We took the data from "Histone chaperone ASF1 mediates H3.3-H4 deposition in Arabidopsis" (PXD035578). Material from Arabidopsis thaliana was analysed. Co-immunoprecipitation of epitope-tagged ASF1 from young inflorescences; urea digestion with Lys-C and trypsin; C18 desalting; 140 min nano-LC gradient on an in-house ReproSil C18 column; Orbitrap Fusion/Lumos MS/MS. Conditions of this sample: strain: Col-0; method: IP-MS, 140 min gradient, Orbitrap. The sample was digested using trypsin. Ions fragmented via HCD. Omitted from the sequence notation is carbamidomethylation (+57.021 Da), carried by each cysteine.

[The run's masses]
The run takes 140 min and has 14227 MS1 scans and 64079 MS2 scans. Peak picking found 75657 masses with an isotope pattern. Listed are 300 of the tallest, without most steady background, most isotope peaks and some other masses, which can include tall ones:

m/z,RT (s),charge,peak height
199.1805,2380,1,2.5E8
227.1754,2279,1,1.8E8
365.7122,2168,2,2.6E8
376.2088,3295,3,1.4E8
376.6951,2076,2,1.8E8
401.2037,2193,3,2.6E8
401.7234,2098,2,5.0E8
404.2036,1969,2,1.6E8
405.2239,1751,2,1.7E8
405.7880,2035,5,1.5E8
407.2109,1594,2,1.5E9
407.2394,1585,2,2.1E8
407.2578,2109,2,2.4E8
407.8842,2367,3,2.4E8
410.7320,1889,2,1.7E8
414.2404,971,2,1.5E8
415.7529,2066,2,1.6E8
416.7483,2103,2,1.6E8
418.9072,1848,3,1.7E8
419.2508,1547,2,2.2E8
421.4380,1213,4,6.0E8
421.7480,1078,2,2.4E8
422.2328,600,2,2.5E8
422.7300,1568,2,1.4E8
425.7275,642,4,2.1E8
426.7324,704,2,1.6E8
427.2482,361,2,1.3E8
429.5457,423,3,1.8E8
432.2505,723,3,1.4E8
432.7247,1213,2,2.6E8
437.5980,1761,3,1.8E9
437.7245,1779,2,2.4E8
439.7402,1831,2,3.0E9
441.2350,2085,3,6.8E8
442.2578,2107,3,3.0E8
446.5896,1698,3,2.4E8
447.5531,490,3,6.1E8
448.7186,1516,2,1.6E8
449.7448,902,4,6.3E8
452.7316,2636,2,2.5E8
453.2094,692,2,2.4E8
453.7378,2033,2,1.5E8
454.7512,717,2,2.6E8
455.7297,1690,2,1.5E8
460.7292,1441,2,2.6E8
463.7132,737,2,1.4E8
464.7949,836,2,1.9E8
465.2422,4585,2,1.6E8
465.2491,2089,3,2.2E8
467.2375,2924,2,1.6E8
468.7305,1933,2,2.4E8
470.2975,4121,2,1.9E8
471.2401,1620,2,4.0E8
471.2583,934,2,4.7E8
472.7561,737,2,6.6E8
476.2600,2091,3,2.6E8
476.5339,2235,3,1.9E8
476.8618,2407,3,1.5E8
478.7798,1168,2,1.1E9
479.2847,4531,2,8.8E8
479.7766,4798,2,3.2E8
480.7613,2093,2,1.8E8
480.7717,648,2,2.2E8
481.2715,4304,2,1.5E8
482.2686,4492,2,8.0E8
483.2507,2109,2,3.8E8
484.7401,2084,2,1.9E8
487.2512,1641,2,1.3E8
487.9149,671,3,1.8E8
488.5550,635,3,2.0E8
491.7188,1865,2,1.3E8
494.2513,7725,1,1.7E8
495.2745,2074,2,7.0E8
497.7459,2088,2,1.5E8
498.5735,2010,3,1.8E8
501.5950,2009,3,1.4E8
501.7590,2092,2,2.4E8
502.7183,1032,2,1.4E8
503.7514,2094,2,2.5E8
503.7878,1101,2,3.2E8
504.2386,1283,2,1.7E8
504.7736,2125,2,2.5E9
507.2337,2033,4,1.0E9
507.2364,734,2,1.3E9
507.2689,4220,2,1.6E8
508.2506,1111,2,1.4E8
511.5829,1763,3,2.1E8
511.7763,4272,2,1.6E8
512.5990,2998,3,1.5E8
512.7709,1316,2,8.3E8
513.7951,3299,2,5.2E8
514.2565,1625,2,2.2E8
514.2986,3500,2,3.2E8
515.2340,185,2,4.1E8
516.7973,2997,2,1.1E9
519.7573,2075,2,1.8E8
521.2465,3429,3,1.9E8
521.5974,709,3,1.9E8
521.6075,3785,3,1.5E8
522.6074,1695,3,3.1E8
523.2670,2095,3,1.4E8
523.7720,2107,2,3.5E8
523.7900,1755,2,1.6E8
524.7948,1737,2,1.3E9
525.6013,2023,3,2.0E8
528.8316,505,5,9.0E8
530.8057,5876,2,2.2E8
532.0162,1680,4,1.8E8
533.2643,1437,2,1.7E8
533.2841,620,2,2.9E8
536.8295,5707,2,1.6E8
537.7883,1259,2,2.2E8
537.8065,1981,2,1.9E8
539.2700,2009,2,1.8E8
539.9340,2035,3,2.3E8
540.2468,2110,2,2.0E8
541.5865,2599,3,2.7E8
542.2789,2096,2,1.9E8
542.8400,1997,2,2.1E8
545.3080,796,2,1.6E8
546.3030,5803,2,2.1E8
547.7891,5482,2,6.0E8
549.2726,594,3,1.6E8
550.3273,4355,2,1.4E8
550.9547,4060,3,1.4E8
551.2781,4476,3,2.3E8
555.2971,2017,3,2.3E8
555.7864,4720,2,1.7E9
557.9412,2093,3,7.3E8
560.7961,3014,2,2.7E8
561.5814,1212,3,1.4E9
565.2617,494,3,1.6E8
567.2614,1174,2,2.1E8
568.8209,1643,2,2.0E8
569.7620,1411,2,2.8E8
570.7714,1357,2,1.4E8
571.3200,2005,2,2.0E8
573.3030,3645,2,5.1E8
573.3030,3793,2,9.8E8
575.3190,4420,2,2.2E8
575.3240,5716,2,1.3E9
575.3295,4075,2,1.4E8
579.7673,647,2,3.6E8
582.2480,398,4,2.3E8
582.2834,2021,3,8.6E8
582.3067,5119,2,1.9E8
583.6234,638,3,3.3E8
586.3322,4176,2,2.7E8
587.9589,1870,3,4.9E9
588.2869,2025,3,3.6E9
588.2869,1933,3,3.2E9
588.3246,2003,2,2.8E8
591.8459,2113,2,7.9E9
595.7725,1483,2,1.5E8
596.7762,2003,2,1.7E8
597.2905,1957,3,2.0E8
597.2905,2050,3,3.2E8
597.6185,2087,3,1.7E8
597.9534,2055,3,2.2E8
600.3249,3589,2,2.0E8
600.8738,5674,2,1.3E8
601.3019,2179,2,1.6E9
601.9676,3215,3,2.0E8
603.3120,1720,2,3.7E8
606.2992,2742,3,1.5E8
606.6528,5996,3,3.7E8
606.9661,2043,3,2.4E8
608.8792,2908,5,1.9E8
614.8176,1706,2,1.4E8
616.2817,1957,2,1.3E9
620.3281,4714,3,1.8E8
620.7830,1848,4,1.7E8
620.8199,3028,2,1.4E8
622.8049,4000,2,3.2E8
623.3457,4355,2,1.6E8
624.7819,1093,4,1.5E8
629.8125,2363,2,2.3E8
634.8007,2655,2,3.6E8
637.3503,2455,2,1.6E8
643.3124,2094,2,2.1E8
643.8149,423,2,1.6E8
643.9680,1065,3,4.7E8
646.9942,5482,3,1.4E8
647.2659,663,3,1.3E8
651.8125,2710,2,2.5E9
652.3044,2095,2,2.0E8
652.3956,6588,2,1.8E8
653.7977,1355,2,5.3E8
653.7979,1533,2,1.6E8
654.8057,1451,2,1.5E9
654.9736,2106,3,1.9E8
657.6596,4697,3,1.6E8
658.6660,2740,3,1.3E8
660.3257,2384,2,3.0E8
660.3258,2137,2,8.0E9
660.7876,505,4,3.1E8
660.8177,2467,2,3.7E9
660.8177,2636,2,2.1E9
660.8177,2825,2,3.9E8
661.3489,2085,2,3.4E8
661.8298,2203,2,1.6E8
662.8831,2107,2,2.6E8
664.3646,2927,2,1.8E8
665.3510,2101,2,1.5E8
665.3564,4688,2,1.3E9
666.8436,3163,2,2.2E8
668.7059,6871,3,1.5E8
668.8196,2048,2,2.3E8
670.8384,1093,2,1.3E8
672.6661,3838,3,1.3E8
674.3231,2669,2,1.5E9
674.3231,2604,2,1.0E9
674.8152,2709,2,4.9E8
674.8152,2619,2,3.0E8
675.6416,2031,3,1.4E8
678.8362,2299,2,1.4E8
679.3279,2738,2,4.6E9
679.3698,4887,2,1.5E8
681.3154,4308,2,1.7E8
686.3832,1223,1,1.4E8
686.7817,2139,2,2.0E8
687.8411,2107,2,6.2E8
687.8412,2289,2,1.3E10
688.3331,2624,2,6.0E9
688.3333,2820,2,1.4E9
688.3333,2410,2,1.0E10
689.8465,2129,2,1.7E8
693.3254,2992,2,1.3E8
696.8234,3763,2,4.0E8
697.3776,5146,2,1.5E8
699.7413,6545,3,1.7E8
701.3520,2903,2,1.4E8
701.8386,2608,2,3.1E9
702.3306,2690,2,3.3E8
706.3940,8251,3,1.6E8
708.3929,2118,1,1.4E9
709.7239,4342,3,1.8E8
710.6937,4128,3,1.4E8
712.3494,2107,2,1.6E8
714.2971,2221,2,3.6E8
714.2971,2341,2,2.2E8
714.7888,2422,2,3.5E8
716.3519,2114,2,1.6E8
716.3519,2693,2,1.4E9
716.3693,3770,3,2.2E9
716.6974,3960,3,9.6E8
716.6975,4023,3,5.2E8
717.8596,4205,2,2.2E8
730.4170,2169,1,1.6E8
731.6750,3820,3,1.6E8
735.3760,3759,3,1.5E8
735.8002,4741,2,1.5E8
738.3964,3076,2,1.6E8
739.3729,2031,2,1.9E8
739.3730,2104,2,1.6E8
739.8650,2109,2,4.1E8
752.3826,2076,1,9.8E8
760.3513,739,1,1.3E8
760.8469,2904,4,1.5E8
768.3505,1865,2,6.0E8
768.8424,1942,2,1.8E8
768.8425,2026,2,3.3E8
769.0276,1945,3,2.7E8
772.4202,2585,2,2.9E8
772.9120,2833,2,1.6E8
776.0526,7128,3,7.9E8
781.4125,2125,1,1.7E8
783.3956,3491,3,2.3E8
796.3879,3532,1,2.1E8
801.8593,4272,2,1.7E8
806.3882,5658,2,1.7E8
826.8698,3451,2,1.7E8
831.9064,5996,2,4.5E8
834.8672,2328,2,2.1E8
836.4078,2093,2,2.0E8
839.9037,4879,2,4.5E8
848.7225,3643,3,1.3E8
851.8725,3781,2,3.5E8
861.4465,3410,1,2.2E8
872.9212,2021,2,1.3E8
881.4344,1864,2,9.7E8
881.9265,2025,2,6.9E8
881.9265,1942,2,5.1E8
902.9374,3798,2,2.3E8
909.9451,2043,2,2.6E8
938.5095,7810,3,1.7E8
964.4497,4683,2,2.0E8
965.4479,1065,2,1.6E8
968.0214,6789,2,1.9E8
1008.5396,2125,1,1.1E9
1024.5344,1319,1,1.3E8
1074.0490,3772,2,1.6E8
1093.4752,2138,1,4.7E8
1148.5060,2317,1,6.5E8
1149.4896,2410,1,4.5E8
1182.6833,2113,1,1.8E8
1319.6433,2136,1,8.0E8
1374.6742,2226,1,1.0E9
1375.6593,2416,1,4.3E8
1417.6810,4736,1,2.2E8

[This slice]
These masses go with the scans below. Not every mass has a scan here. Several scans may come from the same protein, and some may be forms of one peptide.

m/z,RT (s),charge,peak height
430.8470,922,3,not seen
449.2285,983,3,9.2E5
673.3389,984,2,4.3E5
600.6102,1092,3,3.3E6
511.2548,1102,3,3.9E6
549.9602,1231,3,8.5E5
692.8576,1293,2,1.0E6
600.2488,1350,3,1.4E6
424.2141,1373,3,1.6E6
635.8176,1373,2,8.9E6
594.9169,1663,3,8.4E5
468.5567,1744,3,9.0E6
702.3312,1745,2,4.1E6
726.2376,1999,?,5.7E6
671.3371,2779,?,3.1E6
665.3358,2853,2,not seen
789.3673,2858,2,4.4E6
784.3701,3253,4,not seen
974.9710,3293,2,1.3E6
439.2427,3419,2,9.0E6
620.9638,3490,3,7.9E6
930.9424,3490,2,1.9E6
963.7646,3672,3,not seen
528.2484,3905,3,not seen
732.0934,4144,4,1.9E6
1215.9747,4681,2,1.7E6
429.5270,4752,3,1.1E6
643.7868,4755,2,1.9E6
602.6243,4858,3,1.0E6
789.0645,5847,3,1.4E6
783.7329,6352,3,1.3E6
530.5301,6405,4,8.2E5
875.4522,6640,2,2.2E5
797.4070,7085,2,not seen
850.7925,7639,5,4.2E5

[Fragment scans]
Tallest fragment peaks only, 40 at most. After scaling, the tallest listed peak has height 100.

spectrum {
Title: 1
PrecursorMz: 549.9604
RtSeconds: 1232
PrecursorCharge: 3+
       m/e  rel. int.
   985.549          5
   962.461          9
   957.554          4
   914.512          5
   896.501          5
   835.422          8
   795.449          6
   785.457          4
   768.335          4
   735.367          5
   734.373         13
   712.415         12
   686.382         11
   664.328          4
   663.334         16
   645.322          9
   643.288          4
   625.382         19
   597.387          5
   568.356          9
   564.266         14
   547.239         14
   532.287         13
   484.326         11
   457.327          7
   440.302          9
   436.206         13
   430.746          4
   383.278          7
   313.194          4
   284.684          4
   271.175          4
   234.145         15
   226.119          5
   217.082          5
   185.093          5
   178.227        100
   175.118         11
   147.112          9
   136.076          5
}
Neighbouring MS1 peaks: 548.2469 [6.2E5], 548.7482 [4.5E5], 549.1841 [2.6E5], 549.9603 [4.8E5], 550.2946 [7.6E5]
Peptide call: RLIGQGSTTAVQSDSK (high)
From: tRNA(adenine(34)) deaminase, chloroplastic (TADA, Q9S7I0)
Annotation:
  147.112 y1
  234.145 y2
  436.206 y4
  564.266 y5
  663.334 y6
  734.373 y7
  835.422 y8
  383.278 b3
  440.302 b4
  568.356 b5
  284.684 b5++
  625.382 b6
  313.194 b6++
  712.415 b7
  914.512 b9
  985.549 b10
  547.239 y5-NH3
  645.322 y6-H2O
  795.449 b8-H2O
  896.501 b9-H2O
  597.387 a6
  957.554 a10

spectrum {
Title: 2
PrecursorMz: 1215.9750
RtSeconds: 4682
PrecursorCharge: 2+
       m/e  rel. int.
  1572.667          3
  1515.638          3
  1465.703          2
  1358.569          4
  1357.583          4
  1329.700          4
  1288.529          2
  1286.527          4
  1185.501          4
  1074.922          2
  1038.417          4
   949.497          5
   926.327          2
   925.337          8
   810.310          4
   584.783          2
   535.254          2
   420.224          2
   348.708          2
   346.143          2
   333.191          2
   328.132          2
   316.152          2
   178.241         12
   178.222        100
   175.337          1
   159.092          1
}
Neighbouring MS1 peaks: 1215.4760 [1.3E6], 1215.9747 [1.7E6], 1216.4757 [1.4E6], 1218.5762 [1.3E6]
Peptide call: none found

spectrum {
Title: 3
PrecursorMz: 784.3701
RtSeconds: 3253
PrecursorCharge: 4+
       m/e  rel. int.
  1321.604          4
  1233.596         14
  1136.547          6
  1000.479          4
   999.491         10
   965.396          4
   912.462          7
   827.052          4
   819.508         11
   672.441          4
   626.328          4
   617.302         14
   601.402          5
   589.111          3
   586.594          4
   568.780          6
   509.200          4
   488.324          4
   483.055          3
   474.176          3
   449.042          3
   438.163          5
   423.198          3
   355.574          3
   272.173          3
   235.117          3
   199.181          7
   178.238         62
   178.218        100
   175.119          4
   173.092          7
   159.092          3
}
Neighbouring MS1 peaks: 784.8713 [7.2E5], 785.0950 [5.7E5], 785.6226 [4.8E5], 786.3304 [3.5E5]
Peptide call: ENETALSGPRPM[Oxidation]EWSTVPHSASQGPGPNGK (low)
From: At2g43770 (At2g43770, O22826), if the peptide is right
Annotation:
  626.328 y7
  912.462 y10
  999.491 y11
  1136.547 y12
  568.780 y12++
  1233.596 y13
  617.302 y13++
  474.176 b4
  423.198 PGPNG internal
  159.092 imm. W

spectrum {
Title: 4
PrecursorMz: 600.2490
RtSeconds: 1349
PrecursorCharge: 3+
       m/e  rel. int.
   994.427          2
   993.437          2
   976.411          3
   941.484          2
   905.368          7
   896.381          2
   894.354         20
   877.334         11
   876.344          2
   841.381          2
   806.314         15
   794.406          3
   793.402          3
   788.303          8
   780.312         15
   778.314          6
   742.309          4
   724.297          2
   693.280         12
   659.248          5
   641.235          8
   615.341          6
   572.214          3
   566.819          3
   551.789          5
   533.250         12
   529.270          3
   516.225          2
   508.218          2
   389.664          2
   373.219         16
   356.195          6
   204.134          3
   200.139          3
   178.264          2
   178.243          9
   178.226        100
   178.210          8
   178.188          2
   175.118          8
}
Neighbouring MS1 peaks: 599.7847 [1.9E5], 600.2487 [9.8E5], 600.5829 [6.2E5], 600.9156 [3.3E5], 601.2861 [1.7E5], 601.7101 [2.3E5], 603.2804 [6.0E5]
Peptide call: M[Oxidation]AEHSSFVNSCCPTR (high)
From: At2g43770 (At2g43770, O22826)
Annotation:
  175.118 y1
  373.219 y3
  533.250 y4
  693.280 y5
  780.312 y6
  894.354 y7
  572.214 b5
  659.248 b6
  806.314 b7
  356.195 y3-NH3
  516.225 y4-NH3
  876.344 y7-H2O
  877.334 y7-NH3
  508.218 b5-CH4SO
  641.235 b6-H2O
  788.303 b7-H2O
  841.381 b8-CH4SO
  778.314 a7

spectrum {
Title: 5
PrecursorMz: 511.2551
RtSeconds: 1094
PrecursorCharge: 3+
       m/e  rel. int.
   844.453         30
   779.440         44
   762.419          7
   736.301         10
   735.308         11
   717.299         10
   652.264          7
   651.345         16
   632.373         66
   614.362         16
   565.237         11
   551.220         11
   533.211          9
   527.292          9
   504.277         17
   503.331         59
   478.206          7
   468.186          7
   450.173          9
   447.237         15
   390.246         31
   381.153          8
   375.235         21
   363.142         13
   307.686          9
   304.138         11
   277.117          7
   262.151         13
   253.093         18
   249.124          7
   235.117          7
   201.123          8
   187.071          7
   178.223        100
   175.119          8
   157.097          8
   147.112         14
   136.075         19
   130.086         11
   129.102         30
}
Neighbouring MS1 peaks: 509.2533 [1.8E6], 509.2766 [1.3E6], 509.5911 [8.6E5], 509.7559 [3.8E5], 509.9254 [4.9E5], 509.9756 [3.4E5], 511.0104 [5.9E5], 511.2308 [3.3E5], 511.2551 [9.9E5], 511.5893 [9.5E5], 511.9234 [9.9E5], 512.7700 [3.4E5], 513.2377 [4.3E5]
Peptide call: SPHDQSTFEISRK (high)
From: Probable transcription factor At3g04930 (At3g04930, Q9CAV7)
Annotation:
  147.112 y1
  390.246 y3
  503.331 y4
  632.373 y5
  779.440 y6
  565.237 b5
  652.264 b6
  129.102 y1-H2O
  130.086 y1-NH3
  614.362 y5-H2O
  307.686 y5-H2O++
  762.419 y6-NH3
  304.138 b3-H2O
  735.308 b7-H2O
  157.097 a2
  201.123 IS internal
  235.117 PH internal
  249.124 TF internal
  253.093 HD internal
  277.117 FE internal
  381.153 HDQ internal
  468.186 HDQS internal
  478.206 PHDQ internal

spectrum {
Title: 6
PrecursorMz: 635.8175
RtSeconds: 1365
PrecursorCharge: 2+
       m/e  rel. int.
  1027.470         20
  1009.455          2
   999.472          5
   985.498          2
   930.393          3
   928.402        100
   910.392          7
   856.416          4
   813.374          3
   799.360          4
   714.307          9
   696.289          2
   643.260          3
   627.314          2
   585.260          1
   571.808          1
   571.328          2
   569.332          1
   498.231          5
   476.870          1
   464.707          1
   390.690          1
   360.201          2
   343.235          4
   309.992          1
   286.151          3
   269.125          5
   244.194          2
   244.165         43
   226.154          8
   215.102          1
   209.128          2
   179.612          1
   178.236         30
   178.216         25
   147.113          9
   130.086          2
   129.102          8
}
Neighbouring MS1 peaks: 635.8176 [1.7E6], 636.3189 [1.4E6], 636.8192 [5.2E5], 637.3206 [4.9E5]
Peptide call: ERPDSEVDVPK (high)
From: RNA exonuclease 4 (At3g15080, Q8LAA0)
Annotation:
  147.113 y1
  244.165 y2
  343.235 y3
  286.151 b2
  498.231 b4
  585.260 b5
  714.307 b6
  813.374 b7
  928.402 b8
  464.707 b8++
  1027.470 b9
  129.102 y1-H2O
  130.086 y1-NH3
  226.154 y2-H2O
  269.125 b2-NH3
  696.289 b6-H2O
  910.392 b8-H2O
  1009.455 b9-H2O
  999.472 a9
  215.102 VD internal
  643.260 PDSEVD internal

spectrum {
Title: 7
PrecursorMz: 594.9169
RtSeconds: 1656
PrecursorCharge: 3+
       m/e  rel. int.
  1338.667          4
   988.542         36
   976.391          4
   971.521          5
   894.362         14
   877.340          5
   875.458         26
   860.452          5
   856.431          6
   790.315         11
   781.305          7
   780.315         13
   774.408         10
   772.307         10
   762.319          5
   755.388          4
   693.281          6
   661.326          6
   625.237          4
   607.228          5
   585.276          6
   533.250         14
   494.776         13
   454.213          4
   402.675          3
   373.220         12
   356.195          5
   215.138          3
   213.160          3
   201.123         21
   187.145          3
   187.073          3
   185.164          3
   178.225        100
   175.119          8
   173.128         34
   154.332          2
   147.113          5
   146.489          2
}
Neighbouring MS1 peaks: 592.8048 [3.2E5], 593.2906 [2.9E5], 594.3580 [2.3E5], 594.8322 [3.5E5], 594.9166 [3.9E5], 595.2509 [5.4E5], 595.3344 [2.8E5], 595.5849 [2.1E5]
Relative to scan 4, the neutral mass is about 16.00 Da lighter. Shared peaks include scan 4's y1, y3, y4, y5, y6 and y7. Shifted by that mass: scan 4's b7 to 790.315.
Peptide call: MAEHSSFVNSCCPTR (high)
From: At2g43770 (At2g43770, O22826)
Annotation:
  175.119 y1
  373.220 y3
  533.250 y4
  693.281 y5
  780.315 y6
  894.362 y7
  790.315 b7
  356.195 y3-NH3
  976.391 y8-NH3
  625.237 b6-H2O
  772.307 b7-H2O
  762.319 a7

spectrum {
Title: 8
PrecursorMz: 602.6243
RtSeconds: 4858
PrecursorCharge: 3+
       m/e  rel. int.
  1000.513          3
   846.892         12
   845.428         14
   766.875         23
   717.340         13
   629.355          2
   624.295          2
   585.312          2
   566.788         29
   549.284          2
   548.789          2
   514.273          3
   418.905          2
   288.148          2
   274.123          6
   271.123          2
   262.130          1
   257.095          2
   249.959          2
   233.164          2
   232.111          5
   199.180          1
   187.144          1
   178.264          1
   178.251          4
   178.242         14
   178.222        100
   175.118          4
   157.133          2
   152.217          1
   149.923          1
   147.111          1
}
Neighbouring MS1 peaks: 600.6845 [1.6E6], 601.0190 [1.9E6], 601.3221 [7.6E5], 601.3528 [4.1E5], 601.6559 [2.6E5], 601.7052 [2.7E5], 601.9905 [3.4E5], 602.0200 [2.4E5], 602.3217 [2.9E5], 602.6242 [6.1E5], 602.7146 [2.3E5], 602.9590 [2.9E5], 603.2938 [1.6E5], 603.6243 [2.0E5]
Peptide call: LCVWDMRPYAPQNR (high)
From: At2g43770 (At2g43770, O22826)
Annotation:
  175.118 y1
  514.273 y4
  585.312 y5
  845.428 y7
  566.788 y9++
  624.295 y10++
  717.340 y11++
  766.875 y12++
  846.892 y13++
  274.123 b2
  288.148 MR internal

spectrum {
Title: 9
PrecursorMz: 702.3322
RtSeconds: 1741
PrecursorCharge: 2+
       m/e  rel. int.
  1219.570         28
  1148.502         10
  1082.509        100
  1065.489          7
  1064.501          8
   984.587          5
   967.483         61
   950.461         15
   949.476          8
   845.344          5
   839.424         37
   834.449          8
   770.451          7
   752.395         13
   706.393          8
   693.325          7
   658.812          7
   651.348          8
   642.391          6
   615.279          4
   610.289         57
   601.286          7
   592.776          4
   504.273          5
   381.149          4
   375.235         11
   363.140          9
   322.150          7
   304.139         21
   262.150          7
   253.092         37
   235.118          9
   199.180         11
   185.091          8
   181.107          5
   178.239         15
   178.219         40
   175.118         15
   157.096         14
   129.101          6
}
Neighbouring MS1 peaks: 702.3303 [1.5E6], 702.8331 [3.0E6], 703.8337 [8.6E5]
Against scan 5, this peptide measures about 128.09 Da lighter. Shifted by that mass: scan 5's y3 to 262.150 (y2 here), y4 to 375.235 (y3 here), y5 to 504.273 (y4 here), y6 to 651.348 (y5 here).
Peptide call: SPHDQSTFEISR (high)
From: Probable transcription factor At3g04930 (At3g04930, Q9CAV7)
Annotation:
  175.118 y1
  262.150 y2
  375.235 y3
  504.273 y4
  651.348 y5
  752.395 y6
  839.424 y7
  967.483 y8
  1082.509 y9
  1219.570 y10
  610.289 y10++
  658.812 y11++
  185.091 b2
  322.150 b3
  615.279 b11++
  949.476 y8-H2O
  950.461 y8-NH3
  1064.501 y9-H2O
  1065.489 y9-NH3
  601.286 y10-H2O++
  304.139 b3-H2O
  157.096 a2
  693.325 p-H2O++
  235.118 PH internal
  253.092 HD internal
  381.149 HDQ internal

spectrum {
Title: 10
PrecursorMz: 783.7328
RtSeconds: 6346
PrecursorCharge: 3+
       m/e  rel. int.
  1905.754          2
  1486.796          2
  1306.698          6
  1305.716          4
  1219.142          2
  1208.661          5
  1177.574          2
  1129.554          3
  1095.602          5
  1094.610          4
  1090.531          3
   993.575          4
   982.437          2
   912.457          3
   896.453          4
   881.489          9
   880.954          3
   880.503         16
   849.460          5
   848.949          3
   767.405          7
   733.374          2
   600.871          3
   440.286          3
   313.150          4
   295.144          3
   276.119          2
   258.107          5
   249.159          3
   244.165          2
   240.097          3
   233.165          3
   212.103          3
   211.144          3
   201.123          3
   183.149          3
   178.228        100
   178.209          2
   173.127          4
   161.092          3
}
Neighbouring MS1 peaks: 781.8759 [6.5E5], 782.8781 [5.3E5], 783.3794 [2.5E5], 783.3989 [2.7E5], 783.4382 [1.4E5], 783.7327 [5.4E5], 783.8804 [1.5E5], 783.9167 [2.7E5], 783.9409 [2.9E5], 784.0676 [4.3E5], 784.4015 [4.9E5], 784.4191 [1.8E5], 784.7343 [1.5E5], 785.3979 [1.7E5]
Peptide call: TSSLEAPIM[Oxidation]LLSGHPSAVYTMK (low)
From: At2g43770 (At2g43770, O22826), if the peptide is right
Annotation:
  896.453 y8
  1090.531 y10
  1177.574 y11
  880.954 y16++
  276.119 b3
  258.107 b3-H2O
  1486.796 b15-CH4SO
  161.092 a2

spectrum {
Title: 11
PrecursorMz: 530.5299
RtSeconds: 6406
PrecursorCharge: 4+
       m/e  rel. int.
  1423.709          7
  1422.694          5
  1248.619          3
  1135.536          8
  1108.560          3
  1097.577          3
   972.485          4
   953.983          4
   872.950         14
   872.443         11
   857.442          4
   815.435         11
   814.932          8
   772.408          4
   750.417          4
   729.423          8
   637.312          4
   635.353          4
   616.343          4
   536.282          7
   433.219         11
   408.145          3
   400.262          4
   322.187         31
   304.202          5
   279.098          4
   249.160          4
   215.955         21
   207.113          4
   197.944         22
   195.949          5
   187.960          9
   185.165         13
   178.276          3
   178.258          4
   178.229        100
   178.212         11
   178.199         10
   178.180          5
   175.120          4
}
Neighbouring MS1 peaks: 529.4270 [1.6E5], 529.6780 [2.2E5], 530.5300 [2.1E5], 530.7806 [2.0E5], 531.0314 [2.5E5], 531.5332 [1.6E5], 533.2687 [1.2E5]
Peptide call: VLYDEFVRPVEHVVDFR (high)
From: RNA exonuclease 4 (At3g15080, Q8LAA0)
Annotation:
  175.120 y1
  322.187 y2
  536.282 y4
  635.353 y5
  772.408 y6
  1097.577 y9
  750.417 y12++
  814.932 y13++
  872.443 y14++
  953.983 y15++
  185.165 a2
  815.435 y13++ M+1
  872.950 y14++ M+1

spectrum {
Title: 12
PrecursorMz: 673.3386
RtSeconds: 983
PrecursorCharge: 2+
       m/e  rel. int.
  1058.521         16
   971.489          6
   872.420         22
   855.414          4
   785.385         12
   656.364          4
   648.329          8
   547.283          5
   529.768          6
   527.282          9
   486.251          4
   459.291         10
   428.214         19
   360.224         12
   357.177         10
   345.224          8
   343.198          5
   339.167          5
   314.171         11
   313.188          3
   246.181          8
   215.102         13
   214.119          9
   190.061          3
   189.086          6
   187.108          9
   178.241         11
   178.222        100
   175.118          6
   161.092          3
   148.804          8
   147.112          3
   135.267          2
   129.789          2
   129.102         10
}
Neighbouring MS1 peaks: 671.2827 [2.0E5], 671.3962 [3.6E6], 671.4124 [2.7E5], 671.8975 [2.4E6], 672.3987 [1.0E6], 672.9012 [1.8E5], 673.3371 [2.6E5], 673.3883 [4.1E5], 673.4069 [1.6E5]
Peptide call: TSVSVSHTSDAVR (high)
From: tRNA(adenine(34)) deaminase, chloroplastic (TADA, Q9S7I0)
Annotation:
  175.118 y1
  345.224 y3
  547.283 y5
  648.329 y6
  785.385 y7
  872.420 y8
  971.489 y9
  486.251 y9++
  1058.521 y10
  529.768 y10++
  189.086 b2
  357.177 b4-H2O
  161.092 a2

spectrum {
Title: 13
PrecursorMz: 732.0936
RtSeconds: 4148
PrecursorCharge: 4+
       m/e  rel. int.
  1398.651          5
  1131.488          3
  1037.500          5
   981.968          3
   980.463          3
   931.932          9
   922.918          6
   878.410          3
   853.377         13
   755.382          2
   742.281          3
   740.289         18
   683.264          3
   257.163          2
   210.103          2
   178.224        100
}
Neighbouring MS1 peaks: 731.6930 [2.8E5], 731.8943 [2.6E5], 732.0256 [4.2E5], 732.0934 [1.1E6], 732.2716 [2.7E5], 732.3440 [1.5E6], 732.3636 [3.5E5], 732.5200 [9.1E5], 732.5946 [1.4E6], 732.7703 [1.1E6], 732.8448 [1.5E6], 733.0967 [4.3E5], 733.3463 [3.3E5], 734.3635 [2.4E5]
Peptide call: LPGHTGSVNECVFHPTEPIIGSCSSDK (low)
From: At2g43770 (At2g43770, O22826), if the peptide is right
Annotation:
  683.264 y6
  740.289 y7
  853.377 y8
  1398.651 b13
  931.932 b17++
  980.463 b18++
  922.918 b17-H2O++

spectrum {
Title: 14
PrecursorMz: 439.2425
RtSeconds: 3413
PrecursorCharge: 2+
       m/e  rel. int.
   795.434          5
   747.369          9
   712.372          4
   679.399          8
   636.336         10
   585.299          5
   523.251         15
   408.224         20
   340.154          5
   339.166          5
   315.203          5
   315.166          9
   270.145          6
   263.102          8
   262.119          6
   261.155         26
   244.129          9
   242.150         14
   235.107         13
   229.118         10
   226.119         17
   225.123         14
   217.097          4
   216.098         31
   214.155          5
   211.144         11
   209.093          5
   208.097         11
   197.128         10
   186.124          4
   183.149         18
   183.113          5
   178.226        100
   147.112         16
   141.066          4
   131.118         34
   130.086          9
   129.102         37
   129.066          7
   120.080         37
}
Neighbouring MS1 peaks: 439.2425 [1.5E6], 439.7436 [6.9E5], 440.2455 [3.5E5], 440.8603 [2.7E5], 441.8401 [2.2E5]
Peptide call: LQLDFNK (high)
From: Probable transcription factor At3g04930 (At3g04930, Q9CAV7)
Annotation:
  147.112 y1
  261.155 y2
  408.224 y3
  523.251 y4
  636.336 y5
  242.150 b2
  129.102 y1-H2O
  130.086 y1-NH3
  244.129 y2-NH3
  747.369 y6-NH3
  225.123 b2-NH3
  214.155 a2
  120.080 imm. F

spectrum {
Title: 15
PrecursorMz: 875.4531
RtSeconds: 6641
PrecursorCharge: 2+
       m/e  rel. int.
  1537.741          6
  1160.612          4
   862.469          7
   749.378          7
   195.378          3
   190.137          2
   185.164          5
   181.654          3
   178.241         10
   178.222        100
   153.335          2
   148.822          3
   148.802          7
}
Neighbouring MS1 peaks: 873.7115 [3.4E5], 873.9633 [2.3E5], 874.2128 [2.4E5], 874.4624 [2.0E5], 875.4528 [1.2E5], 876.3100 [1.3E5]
Peptide call: IVDFDANLLSADTSLR (fairly high)
From: Protein SDA1 (F3F19.18, Q9SAE9)
Annotation:
  749.378 y7
  862.469 y8
  1160.612 y11
  1537.741 y14
  185.164 a2

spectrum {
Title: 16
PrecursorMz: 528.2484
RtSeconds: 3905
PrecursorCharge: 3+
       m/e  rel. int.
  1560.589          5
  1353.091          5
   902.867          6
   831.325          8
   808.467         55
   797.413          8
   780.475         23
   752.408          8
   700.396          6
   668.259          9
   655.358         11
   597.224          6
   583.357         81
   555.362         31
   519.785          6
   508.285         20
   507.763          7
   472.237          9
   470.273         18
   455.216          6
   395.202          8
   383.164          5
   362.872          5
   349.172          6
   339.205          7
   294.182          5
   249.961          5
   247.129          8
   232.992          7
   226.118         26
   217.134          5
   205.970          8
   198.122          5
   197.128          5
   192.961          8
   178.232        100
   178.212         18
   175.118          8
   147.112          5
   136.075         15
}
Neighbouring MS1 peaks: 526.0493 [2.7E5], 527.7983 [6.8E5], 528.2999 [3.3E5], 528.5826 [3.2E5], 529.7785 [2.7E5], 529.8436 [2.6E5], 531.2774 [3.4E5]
Peptide call: GSDAHEAYPFLYGR (high)
From: Uncharacterized protein (AN1_LOCUS1855, A0A654EBN1)
Annotation:
  175.118 y1
  395.202 y3
  508.285 y4
  655.358 y5
  752.408 y6
  597.224 b6
  668.259 b7
  831.325 b8
  136.075 imm. Y

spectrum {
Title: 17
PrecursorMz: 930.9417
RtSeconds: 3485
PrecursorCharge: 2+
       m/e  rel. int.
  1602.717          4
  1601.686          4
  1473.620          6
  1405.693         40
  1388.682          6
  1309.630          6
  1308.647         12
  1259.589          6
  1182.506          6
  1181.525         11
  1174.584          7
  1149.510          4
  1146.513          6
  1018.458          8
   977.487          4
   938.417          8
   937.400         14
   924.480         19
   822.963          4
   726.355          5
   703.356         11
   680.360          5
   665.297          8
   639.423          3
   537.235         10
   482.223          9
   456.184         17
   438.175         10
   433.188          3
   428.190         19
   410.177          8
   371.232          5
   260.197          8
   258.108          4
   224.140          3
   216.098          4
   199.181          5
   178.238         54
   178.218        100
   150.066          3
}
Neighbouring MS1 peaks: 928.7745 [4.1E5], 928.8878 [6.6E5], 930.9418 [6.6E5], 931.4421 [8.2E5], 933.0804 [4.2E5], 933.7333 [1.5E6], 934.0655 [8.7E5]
Peptide call: GSSSHPPDTAPFYEQIK (fairly high)
From: Probable transcription factor At3g04930 (At3g04930, Q9CAV7)
Annotation:
  260.197 y2
  680.360 y5
  924.480 y7
  1308.647 y11
  1405.693 y12
  703.356 y12++
  456.184 b5
  937.400 b10
  1181.525 b12
  1473.620 b14
  1601.686 b15
  371.232 y3-NH3
  1388.682 y12-NH3
  438.175 b5-H2O
  428.190 a5
  482.223 PPDTA internal
  537.235 PFYE internal
  665.297 PFYEQ internal

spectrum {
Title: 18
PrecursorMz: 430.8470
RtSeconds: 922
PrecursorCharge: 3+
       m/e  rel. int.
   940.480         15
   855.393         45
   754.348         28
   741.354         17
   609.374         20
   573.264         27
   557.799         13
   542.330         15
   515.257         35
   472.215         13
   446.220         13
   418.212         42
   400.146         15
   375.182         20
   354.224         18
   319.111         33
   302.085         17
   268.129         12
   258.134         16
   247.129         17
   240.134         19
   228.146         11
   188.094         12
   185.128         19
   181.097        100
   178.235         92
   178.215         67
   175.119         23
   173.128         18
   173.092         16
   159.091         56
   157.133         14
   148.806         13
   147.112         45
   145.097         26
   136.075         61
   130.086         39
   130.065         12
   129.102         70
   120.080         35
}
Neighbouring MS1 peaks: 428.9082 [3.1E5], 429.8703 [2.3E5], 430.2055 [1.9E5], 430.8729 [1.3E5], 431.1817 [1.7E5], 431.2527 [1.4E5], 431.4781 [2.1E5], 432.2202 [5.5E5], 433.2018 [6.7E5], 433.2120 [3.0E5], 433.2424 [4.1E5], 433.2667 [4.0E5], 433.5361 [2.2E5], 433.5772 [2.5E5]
Peptide call: unassigned

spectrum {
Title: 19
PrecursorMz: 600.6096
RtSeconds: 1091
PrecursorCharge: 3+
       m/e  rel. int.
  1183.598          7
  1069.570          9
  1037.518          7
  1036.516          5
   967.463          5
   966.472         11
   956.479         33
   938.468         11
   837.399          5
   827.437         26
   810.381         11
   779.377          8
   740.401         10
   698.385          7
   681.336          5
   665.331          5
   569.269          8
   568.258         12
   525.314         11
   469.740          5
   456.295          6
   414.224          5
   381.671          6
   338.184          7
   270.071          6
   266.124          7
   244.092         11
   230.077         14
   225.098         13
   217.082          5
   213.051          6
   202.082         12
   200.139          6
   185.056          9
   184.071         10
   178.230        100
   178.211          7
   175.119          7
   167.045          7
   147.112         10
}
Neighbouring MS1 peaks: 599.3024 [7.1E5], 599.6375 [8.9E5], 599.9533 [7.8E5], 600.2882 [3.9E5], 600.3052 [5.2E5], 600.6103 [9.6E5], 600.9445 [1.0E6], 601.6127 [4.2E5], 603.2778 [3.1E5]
Peptide call: NDSGNENIESSQHQLK (high)
From: tRNA(adenine(34)) deaminase, chloroplastic (TADA, Q9S7I0)
Annotation:
  147.112 y1
  525.314 y4
  740.401 y6
  827.437 y7
  414.224 y7++
  956.479 y8
  1069.570 y9
  1183.598 y10
  230.077 b2
  938.468 y8-H2O
  469.740 y8-H2O++
  213.051 b2-NH3
  202.082 a2

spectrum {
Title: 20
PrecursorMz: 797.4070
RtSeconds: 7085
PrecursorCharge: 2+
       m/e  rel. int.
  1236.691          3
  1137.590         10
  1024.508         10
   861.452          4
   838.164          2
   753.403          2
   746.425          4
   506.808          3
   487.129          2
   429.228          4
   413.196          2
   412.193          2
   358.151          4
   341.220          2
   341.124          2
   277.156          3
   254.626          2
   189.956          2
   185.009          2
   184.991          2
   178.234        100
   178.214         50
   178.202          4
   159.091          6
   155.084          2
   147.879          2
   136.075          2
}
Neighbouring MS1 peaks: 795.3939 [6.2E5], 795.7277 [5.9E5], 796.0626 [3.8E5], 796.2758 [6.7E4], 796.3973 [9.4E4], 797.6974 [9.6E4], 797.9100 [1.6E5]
Peptide call: WGNVLYDEFVRPV (fairly high)
From: RNA exonuclease 4 (At3g15080, Q8LAA0)
Annotation:
  746.425 y6
  861.452 y7
  1024.508 y8
  1137.590 y9
  358.151 b3
  341.124 b3-NH3
  136.075 imm. Y
  159.091 imm. W

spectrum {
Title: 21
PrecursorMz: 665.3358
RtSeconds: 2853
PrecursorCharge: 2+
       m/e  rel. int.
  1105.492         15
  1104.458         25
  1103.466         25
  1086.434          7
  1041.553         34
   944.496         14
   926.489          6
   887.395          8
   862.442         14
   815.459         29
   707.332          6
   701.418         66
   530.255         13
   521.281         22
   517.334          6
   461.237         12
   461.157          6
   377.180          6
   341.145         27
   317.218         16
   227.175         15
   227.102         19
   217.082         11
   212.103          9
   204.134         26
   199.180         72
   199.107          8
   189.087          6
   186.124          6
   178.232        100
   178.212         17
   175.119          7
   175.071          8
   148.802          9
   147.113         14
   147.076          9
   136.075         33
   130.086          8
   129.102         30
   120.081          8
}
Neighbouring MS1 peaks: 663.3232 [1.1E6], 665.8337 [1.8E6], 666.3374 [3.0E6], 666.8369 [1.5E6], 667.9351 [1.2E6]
Peptide call: SSNPENPSSILGK (high)
From: RNA exonuclease 4 (At3g15080, Q8LAA0)
Annotation:
  147.113 y1
  204.134 y2
  317.218 y3
  517.334 y5
  701.418 y7
  815.459 y8
  944.496 y9
  1041.553 y10
  521.281 y10++
  175.071 b2
  129.102 y1-H2O
  130.086 y1-NH3
  186.124 y2-H2O
  926.489 y9-H2O
  147.076 a2
  341.145 NPE internal

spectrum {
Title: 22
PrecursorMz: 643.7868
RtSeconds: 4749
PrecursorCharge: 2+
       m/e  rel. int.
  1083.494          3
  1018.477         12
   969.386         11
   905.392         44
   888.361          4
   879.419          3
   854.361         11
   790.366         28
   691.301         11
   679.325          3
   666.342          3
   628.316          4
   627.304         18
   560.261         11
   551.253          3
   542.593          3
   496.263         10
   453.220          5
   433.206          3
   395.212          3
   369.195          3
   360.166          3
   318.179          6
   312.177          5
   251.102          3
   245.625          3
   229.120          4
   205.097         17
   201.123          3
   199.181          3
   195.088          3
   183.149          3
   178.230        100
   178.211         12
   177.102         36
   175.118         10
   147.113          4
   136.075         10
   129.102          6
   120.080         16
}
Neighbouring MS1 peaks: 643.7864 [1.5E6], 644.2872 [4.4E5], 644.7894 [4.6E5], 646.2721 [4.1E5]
Peptide call: GFLDYMTM[Oxidation]HR (fairly high)
From: Probable transcription factor At3g04930 (At3g04930, Q9CAV7)
Annotation:
  175.118 y1
  312.177 y2
  560.261 y4
  691.301 y5
  854.361 y6
  969.386 y7
  205.097 b2
  318.179 b3
  433.206 b4
  395.212 y3-CH4SO
  496.263 y4-CH4SO
  627.304 y5-CH4SO
  790.366 y6-CH4SO
  905.392 y7-CH4SO
  1018.477 y8-CH4SO
  177.102 a2
  120.080 imm. F
  136.075 imm. Y

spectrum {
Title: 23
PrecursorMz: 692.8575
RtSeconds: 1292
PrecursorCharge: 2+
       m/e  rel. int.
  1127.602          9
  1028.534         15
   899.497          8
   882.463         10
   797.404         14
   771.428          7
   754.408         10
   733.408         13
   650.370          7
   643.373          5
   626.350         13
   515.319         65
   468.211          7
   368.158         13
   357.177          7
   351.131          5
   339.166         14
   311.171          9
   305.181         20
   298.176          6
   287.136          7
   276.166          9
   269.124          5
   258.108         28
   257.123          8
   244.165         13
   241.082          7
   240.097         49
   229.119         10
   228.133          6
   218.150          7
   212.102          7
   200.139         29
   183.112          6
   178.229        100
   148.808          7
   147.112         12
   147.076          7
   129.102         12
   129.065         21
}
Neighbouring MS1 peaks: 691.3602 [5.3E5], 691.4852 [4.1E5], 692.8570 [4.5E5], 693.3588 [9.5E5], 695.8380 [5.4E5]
Peptide call: EQVEQQQPLSAK (high)
From: tRNA(adenine(34)) deaminase, chloroplastic (TADA, Q9S7I0)
Annotation:
  147.112 y1
  218.150 y2
  305.181 y3
  515.319 y5
  643.373 y6
  771.428 y7
  899.497 y8
  1028.534 y9
  1127.602 y10
  258.108 b2
  357.177 b3
  129.102 y1-H2O
  200.139 y2-H2O
  626.350 y6-NH3
  754.408 y7-NH3
  882.463 y8-NH3
  240.097 b2-H2O
  241.082 b2-NH3
  339.166 b3-H2O
  468.211 b4-H2O
  228.133 QV internal
  229.119 VE internal
  257.123 QQ internal
  298.176 PLS internal

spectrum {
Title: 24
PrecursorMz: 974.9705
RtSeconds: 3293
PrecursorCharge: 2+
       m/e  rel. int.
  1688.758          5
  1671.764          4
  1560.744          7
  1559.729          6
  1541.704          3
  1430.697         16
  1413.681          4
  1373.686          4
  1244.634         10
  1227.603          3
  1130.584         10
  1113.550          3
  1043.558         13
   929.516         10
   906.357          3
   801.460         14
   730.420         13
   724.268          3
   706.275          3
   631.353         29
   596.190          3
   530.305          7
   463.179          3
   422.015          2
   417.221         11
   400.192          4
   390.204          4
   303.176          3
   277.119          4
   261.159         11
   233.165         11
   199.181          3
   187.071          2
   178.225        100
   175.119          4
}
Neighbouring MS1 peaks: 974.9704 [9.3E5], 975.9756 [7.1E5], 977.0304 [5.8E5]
Peptide call: IFEEGENSNQAVTLNQR (high)
From: tRNA(adenine(34)) deaminase, chloroplastic (TADA, Q9S7I0)
Annotation:
  175.119 y1
  303.176 y2
  417.221 y3
  530.305 y4
  631.353 y5
  730.420 y6
  801.460 y7
  929.516 y8
  1043.558 y9
  1130.584 y10
  1244.634 y11
  1373.686 y12
  1430.697 y13
  1559.729 y14
  261.159 b2
  390.204 b3
  400.192 y3-NH3
  1113.550 y10-NH3
  1227.603 y11-NH3
  1413.681 y13-NH3
  1671.764 y15-NH3
  233.165 a2
  187.071 EG internal
  277.119 FE internal
  463.179 FEEG internal
  1560.744 y14 M+1

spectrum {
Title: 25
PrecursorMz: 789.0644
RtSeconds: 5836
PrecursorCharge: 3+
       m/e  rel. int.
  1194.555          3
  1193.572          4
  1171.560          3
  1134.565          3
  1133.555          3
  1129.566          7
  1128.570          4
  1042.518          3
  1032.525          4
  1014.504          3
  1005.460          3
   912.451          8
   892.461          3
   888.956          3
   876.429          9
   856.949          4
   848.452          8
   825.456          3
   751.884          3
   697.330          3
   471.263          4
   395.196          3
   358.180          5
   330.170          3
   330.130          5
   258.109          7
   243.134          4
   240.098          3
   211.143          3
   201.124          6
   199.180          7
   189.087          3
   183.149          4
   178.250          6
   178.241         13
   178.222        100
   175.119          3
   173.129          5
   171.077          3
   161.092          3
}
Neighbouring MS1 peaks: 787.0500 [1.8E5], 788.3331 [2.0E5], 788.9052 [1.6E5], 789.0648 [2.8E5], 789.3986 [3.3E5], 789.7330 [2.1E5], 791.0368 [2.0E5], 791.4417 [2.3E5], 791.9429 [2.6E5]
Peptide call: TSSLEAPIM[Oxidation]LLSGHPSAVYTM[Oxidation]K (low)
From: At2g43770 (At2g43770, O22826), if the peptide is right
Annotation:
  395.196 y3
  912.451 y8
  1193.572 y11
  888.956 y16++
  189.087 b2
  848.452 y8-CH4SO
  1129.566 y11-CH4SO
  171.077 b2-H2O
  258.109 b3-H2O
  161.092 a2

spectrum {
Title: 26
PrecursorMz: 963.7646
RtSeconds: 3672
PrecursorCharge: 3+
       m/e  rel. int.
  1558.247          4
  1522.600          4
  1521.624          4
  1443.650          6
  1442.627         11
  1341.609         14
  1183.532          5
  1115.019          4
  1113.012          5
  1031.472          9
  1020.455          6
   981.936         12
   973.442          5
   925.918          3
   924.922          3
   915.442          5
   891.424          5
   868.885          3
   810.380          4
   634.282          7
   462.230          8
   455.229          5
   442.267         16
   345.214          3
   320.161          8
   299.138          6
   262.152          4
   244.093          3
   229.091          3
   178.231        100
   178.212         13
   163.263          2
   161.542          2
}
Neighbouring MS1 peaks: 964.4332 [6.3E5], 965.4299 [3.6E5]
Peptide call: none found

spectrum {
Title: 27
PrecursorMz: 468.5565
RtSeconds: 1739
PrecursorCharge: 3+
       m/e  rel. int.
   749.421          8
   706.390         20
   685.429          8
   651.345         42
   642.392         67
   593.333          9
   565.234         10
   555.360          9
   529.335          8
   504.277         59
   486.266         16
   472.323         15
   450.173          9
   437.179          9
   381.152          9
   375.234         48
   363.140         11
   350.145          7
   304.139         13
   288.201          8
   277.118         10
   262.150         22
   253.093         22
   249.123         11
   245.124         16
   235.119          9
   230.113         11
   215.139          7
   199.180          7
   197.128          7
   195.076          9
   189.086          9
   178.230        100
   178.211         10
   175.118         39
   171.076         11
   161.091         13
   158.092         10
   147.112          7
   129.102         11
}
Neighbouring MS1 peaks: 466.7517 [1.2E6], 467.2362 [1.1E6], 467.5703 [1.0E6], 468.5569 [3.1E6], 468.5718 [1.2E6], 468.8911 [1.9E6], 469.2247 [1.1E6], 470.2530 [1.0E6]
Same neutral mass as scan 9, in a different charge state and at about the same time. Shared peaks include scan 9's y1, y2, y3, y4 and y5.
Peptide call: SPHDQSTFEISR (high)
From: Probable transcription factor At3g04930 (At3g04930, Q9CAV7)
Annotation:
  175.118 y1
  262.150 y2
  375.234 y3
  504.277 y4
  651.345 y5
  437.179 b4
  565.234 b5
  158.092 y1-NH3
  245.124 y2-NH3
  486.266 y4-H2O
  304.139 b3-H2O
  350.145 PHD internal
  381.152 HDQ internal

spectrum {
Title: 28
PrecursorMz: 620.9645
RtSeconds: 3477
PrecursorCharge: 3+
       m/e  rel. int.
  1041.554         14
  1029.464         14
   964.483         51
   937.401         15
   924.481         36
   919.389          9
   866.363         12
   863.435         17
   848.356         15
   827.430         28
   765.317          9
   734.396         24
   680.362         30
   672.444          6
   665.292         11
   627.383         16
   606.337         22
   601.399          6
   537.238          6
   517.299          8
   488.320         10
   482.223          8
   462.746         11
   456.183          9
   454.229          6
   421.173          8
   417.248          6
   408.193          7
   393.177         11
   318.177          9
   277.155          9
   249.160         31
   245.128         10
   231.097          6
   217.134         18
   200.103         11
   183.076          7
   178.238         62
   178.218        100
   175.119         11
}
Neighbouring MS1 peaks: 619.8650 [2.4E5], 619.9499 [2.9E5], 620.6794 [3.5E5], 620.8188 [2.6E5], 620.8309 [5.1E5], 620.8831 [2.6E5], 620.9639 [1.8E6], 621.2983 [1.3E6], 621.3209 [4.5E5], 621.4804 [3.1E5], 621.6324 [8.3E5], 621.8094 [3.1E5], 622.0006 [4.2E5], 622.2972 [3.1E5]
Same neutral mass as scan 17, in a different charge state and at about the same time. Recurring here: scan 17's b5, b10, y5 and y7.
Peptide call: GSSSHPPDTAPFYEQIK (fairly high)
From: Probable transcription factor At3g04930 (At3g04930, Q9CAV7)
Annotation:
  517.299 y4
  680.362 y5
  827.430 y6
  924.481 y7
  462.746 y7++
  456.183 b5
  765.317 b8
  866.363 b9
  937.401 b10
  454.229 y7-NH3++
  848.356 b9-H2O
  919.389 b10-H2O
  408.193 PFY internal
  421.173 YEQ internal
  482.223 PPDTA internal
  537.238 PFYE internal
  665.292 PFYEQ internal

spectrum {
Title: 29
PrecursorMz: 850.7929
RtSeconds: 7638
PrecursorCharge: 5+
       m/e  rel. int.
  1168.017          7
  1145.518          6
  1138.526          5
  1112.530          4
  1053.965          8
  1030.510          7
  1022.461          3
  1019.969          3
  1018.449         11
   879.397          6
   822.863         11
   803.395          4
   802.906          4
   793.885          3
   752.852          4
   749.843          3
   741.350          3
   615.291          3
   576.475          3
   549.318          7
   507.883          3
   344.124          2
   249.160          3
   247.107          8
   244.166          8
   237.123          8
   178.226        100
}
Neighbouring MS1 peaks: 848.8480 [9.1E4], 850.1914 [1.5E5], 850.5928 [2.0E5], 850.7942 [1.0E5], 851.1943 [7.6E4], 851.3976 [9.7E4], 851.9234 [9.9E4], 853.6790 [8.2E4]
Peptide call: unknown

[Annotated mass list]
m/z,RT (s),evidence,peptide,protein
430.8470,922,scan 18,no label,-
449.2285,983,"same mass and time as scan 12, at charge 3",TSVSVSHTSDAVR,TADA
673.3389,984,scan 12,TSVSVSHTSDAVR,TADA
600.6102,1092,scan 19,NDSGNENIESSQHQLK,TADA
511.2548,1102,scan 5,SPHDQSTFEISRK,At3g04930
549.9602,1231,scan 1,RLIGQGSTTAVQSDSK,TADA
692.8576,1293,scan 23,EQVEQQQPLSAK,TADA
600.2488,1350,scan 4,M[Oxidation]AEHSSFVNSCCPTR,At2g43770 (O22826)
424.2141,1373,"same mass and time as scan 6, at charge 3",ERPDSEVDVPK,RNA exonuclease 4 (Q8LAA0)
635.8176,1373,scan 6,ERPDSEVDVPK,RNA exonuclease 4 (Q8LAA0)
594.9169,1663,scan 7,MAEHSSFVNSCCPTR,At2g43770 (O22826)
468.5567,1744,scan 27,SPHDQSTFEISR,At3g04930
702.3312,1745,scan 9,SPHDQSTFEISR,At3g04930
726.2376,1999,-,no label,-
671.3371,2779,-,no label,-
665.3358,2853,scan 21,SSNPENPSSILGK,RNA exonuclease 4 (Q8LAA0)
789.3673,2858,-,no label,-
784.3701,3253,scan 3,ENETALSGPRPM[Oxidation]EWSTVPHSASQGPGPNGK (uncertain),"At2g43770 (O22826), if the peptide is right"
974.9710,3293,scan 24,IFEEGENSNQAVTLNQR,TADA
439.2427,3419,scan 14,LQLDFNK,At3g04930
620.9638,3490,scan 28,GSSSHPPDTAPFYEQIK,At3g04930
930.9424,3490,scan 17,GSSSHPPDTAPFYEQIK,At3g04930
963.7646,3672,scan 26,no label,-
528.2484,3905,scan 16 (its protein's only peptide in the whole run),GSDAHEAYPFLYGR,Uncharacterized protein (A0A654EBN1) (rests on one peptide)
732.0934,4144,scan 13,LPGHTGSVNECVFHPTEPIIGSCSSDK (uncertain),"At2g43770 (O22826), if the peptide is right"
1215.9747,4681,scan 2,no label,-
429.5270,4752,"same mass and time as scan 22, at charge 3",GFLDYMTM[Oxidation]HR,At3g04930
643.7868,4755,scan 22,GFLDYMTM[Oxidation]HR,At3g04930
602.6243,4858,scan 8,LCVWDMRPYAPQNR,At2g43770 (O22826)
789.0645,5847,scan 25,TSSLEAPIM[Oxidation]LLSGHPSAVYTM[Oxidation]K (uncertain),"At2g43770 (O22826), if the peptide is right"
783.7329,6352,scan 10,TSSLEAPIM[Oxidation]LLSGHPSAVYTMK (uncertain),"At2g43770 (O22826), if the peptide is right"
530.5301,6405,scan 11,VLYDEFVRPVEHVVDFR,RNA exonuclease 4 (Q8LAA0)
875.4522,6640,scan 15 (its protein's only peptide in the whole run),IVDFDANLLSADTSLR,F3F19.18 (rests on one peptide)
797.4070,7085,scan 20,WGNVLYDEFVRPV,RNA exonuclease 4 (Q8LAA0)
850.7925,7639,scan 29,no label,-

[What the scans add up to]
- Scans 1, 12, 19, 23 and 24: 5 peptides of tRNA(adenine(34)) deaminase, chloroplastic (TADA, Q9S7I0). These scans cover residues 344-360, 416-431, 555-567, 578-593 and 1052-1063 of its 1307 residues.
- Scans 4, 7 and 8: 2 peptides of At2g43770 (At2g43770, O22826). These scans cover residues 134-148 and 246-259 of its 343 residues. Scans 3, 10, 13 and 25 may belong here too.
- Scans 5, 9, 14, 17, 22, 27 and 28: 5 peptides of Probable transcription factor At3g04930 (At3g04930, Q9CAV7). These scans cover residues 153-179, 182-188 and 219-231 of its 456 residues.
- Scans 6, 11, 20 and 21: 4 peptides of RNA exonuclease 4 (At3g15080, Q8LAA0). These scans cover residues 42-54, 57-67 and 110-129 of its 275 residues.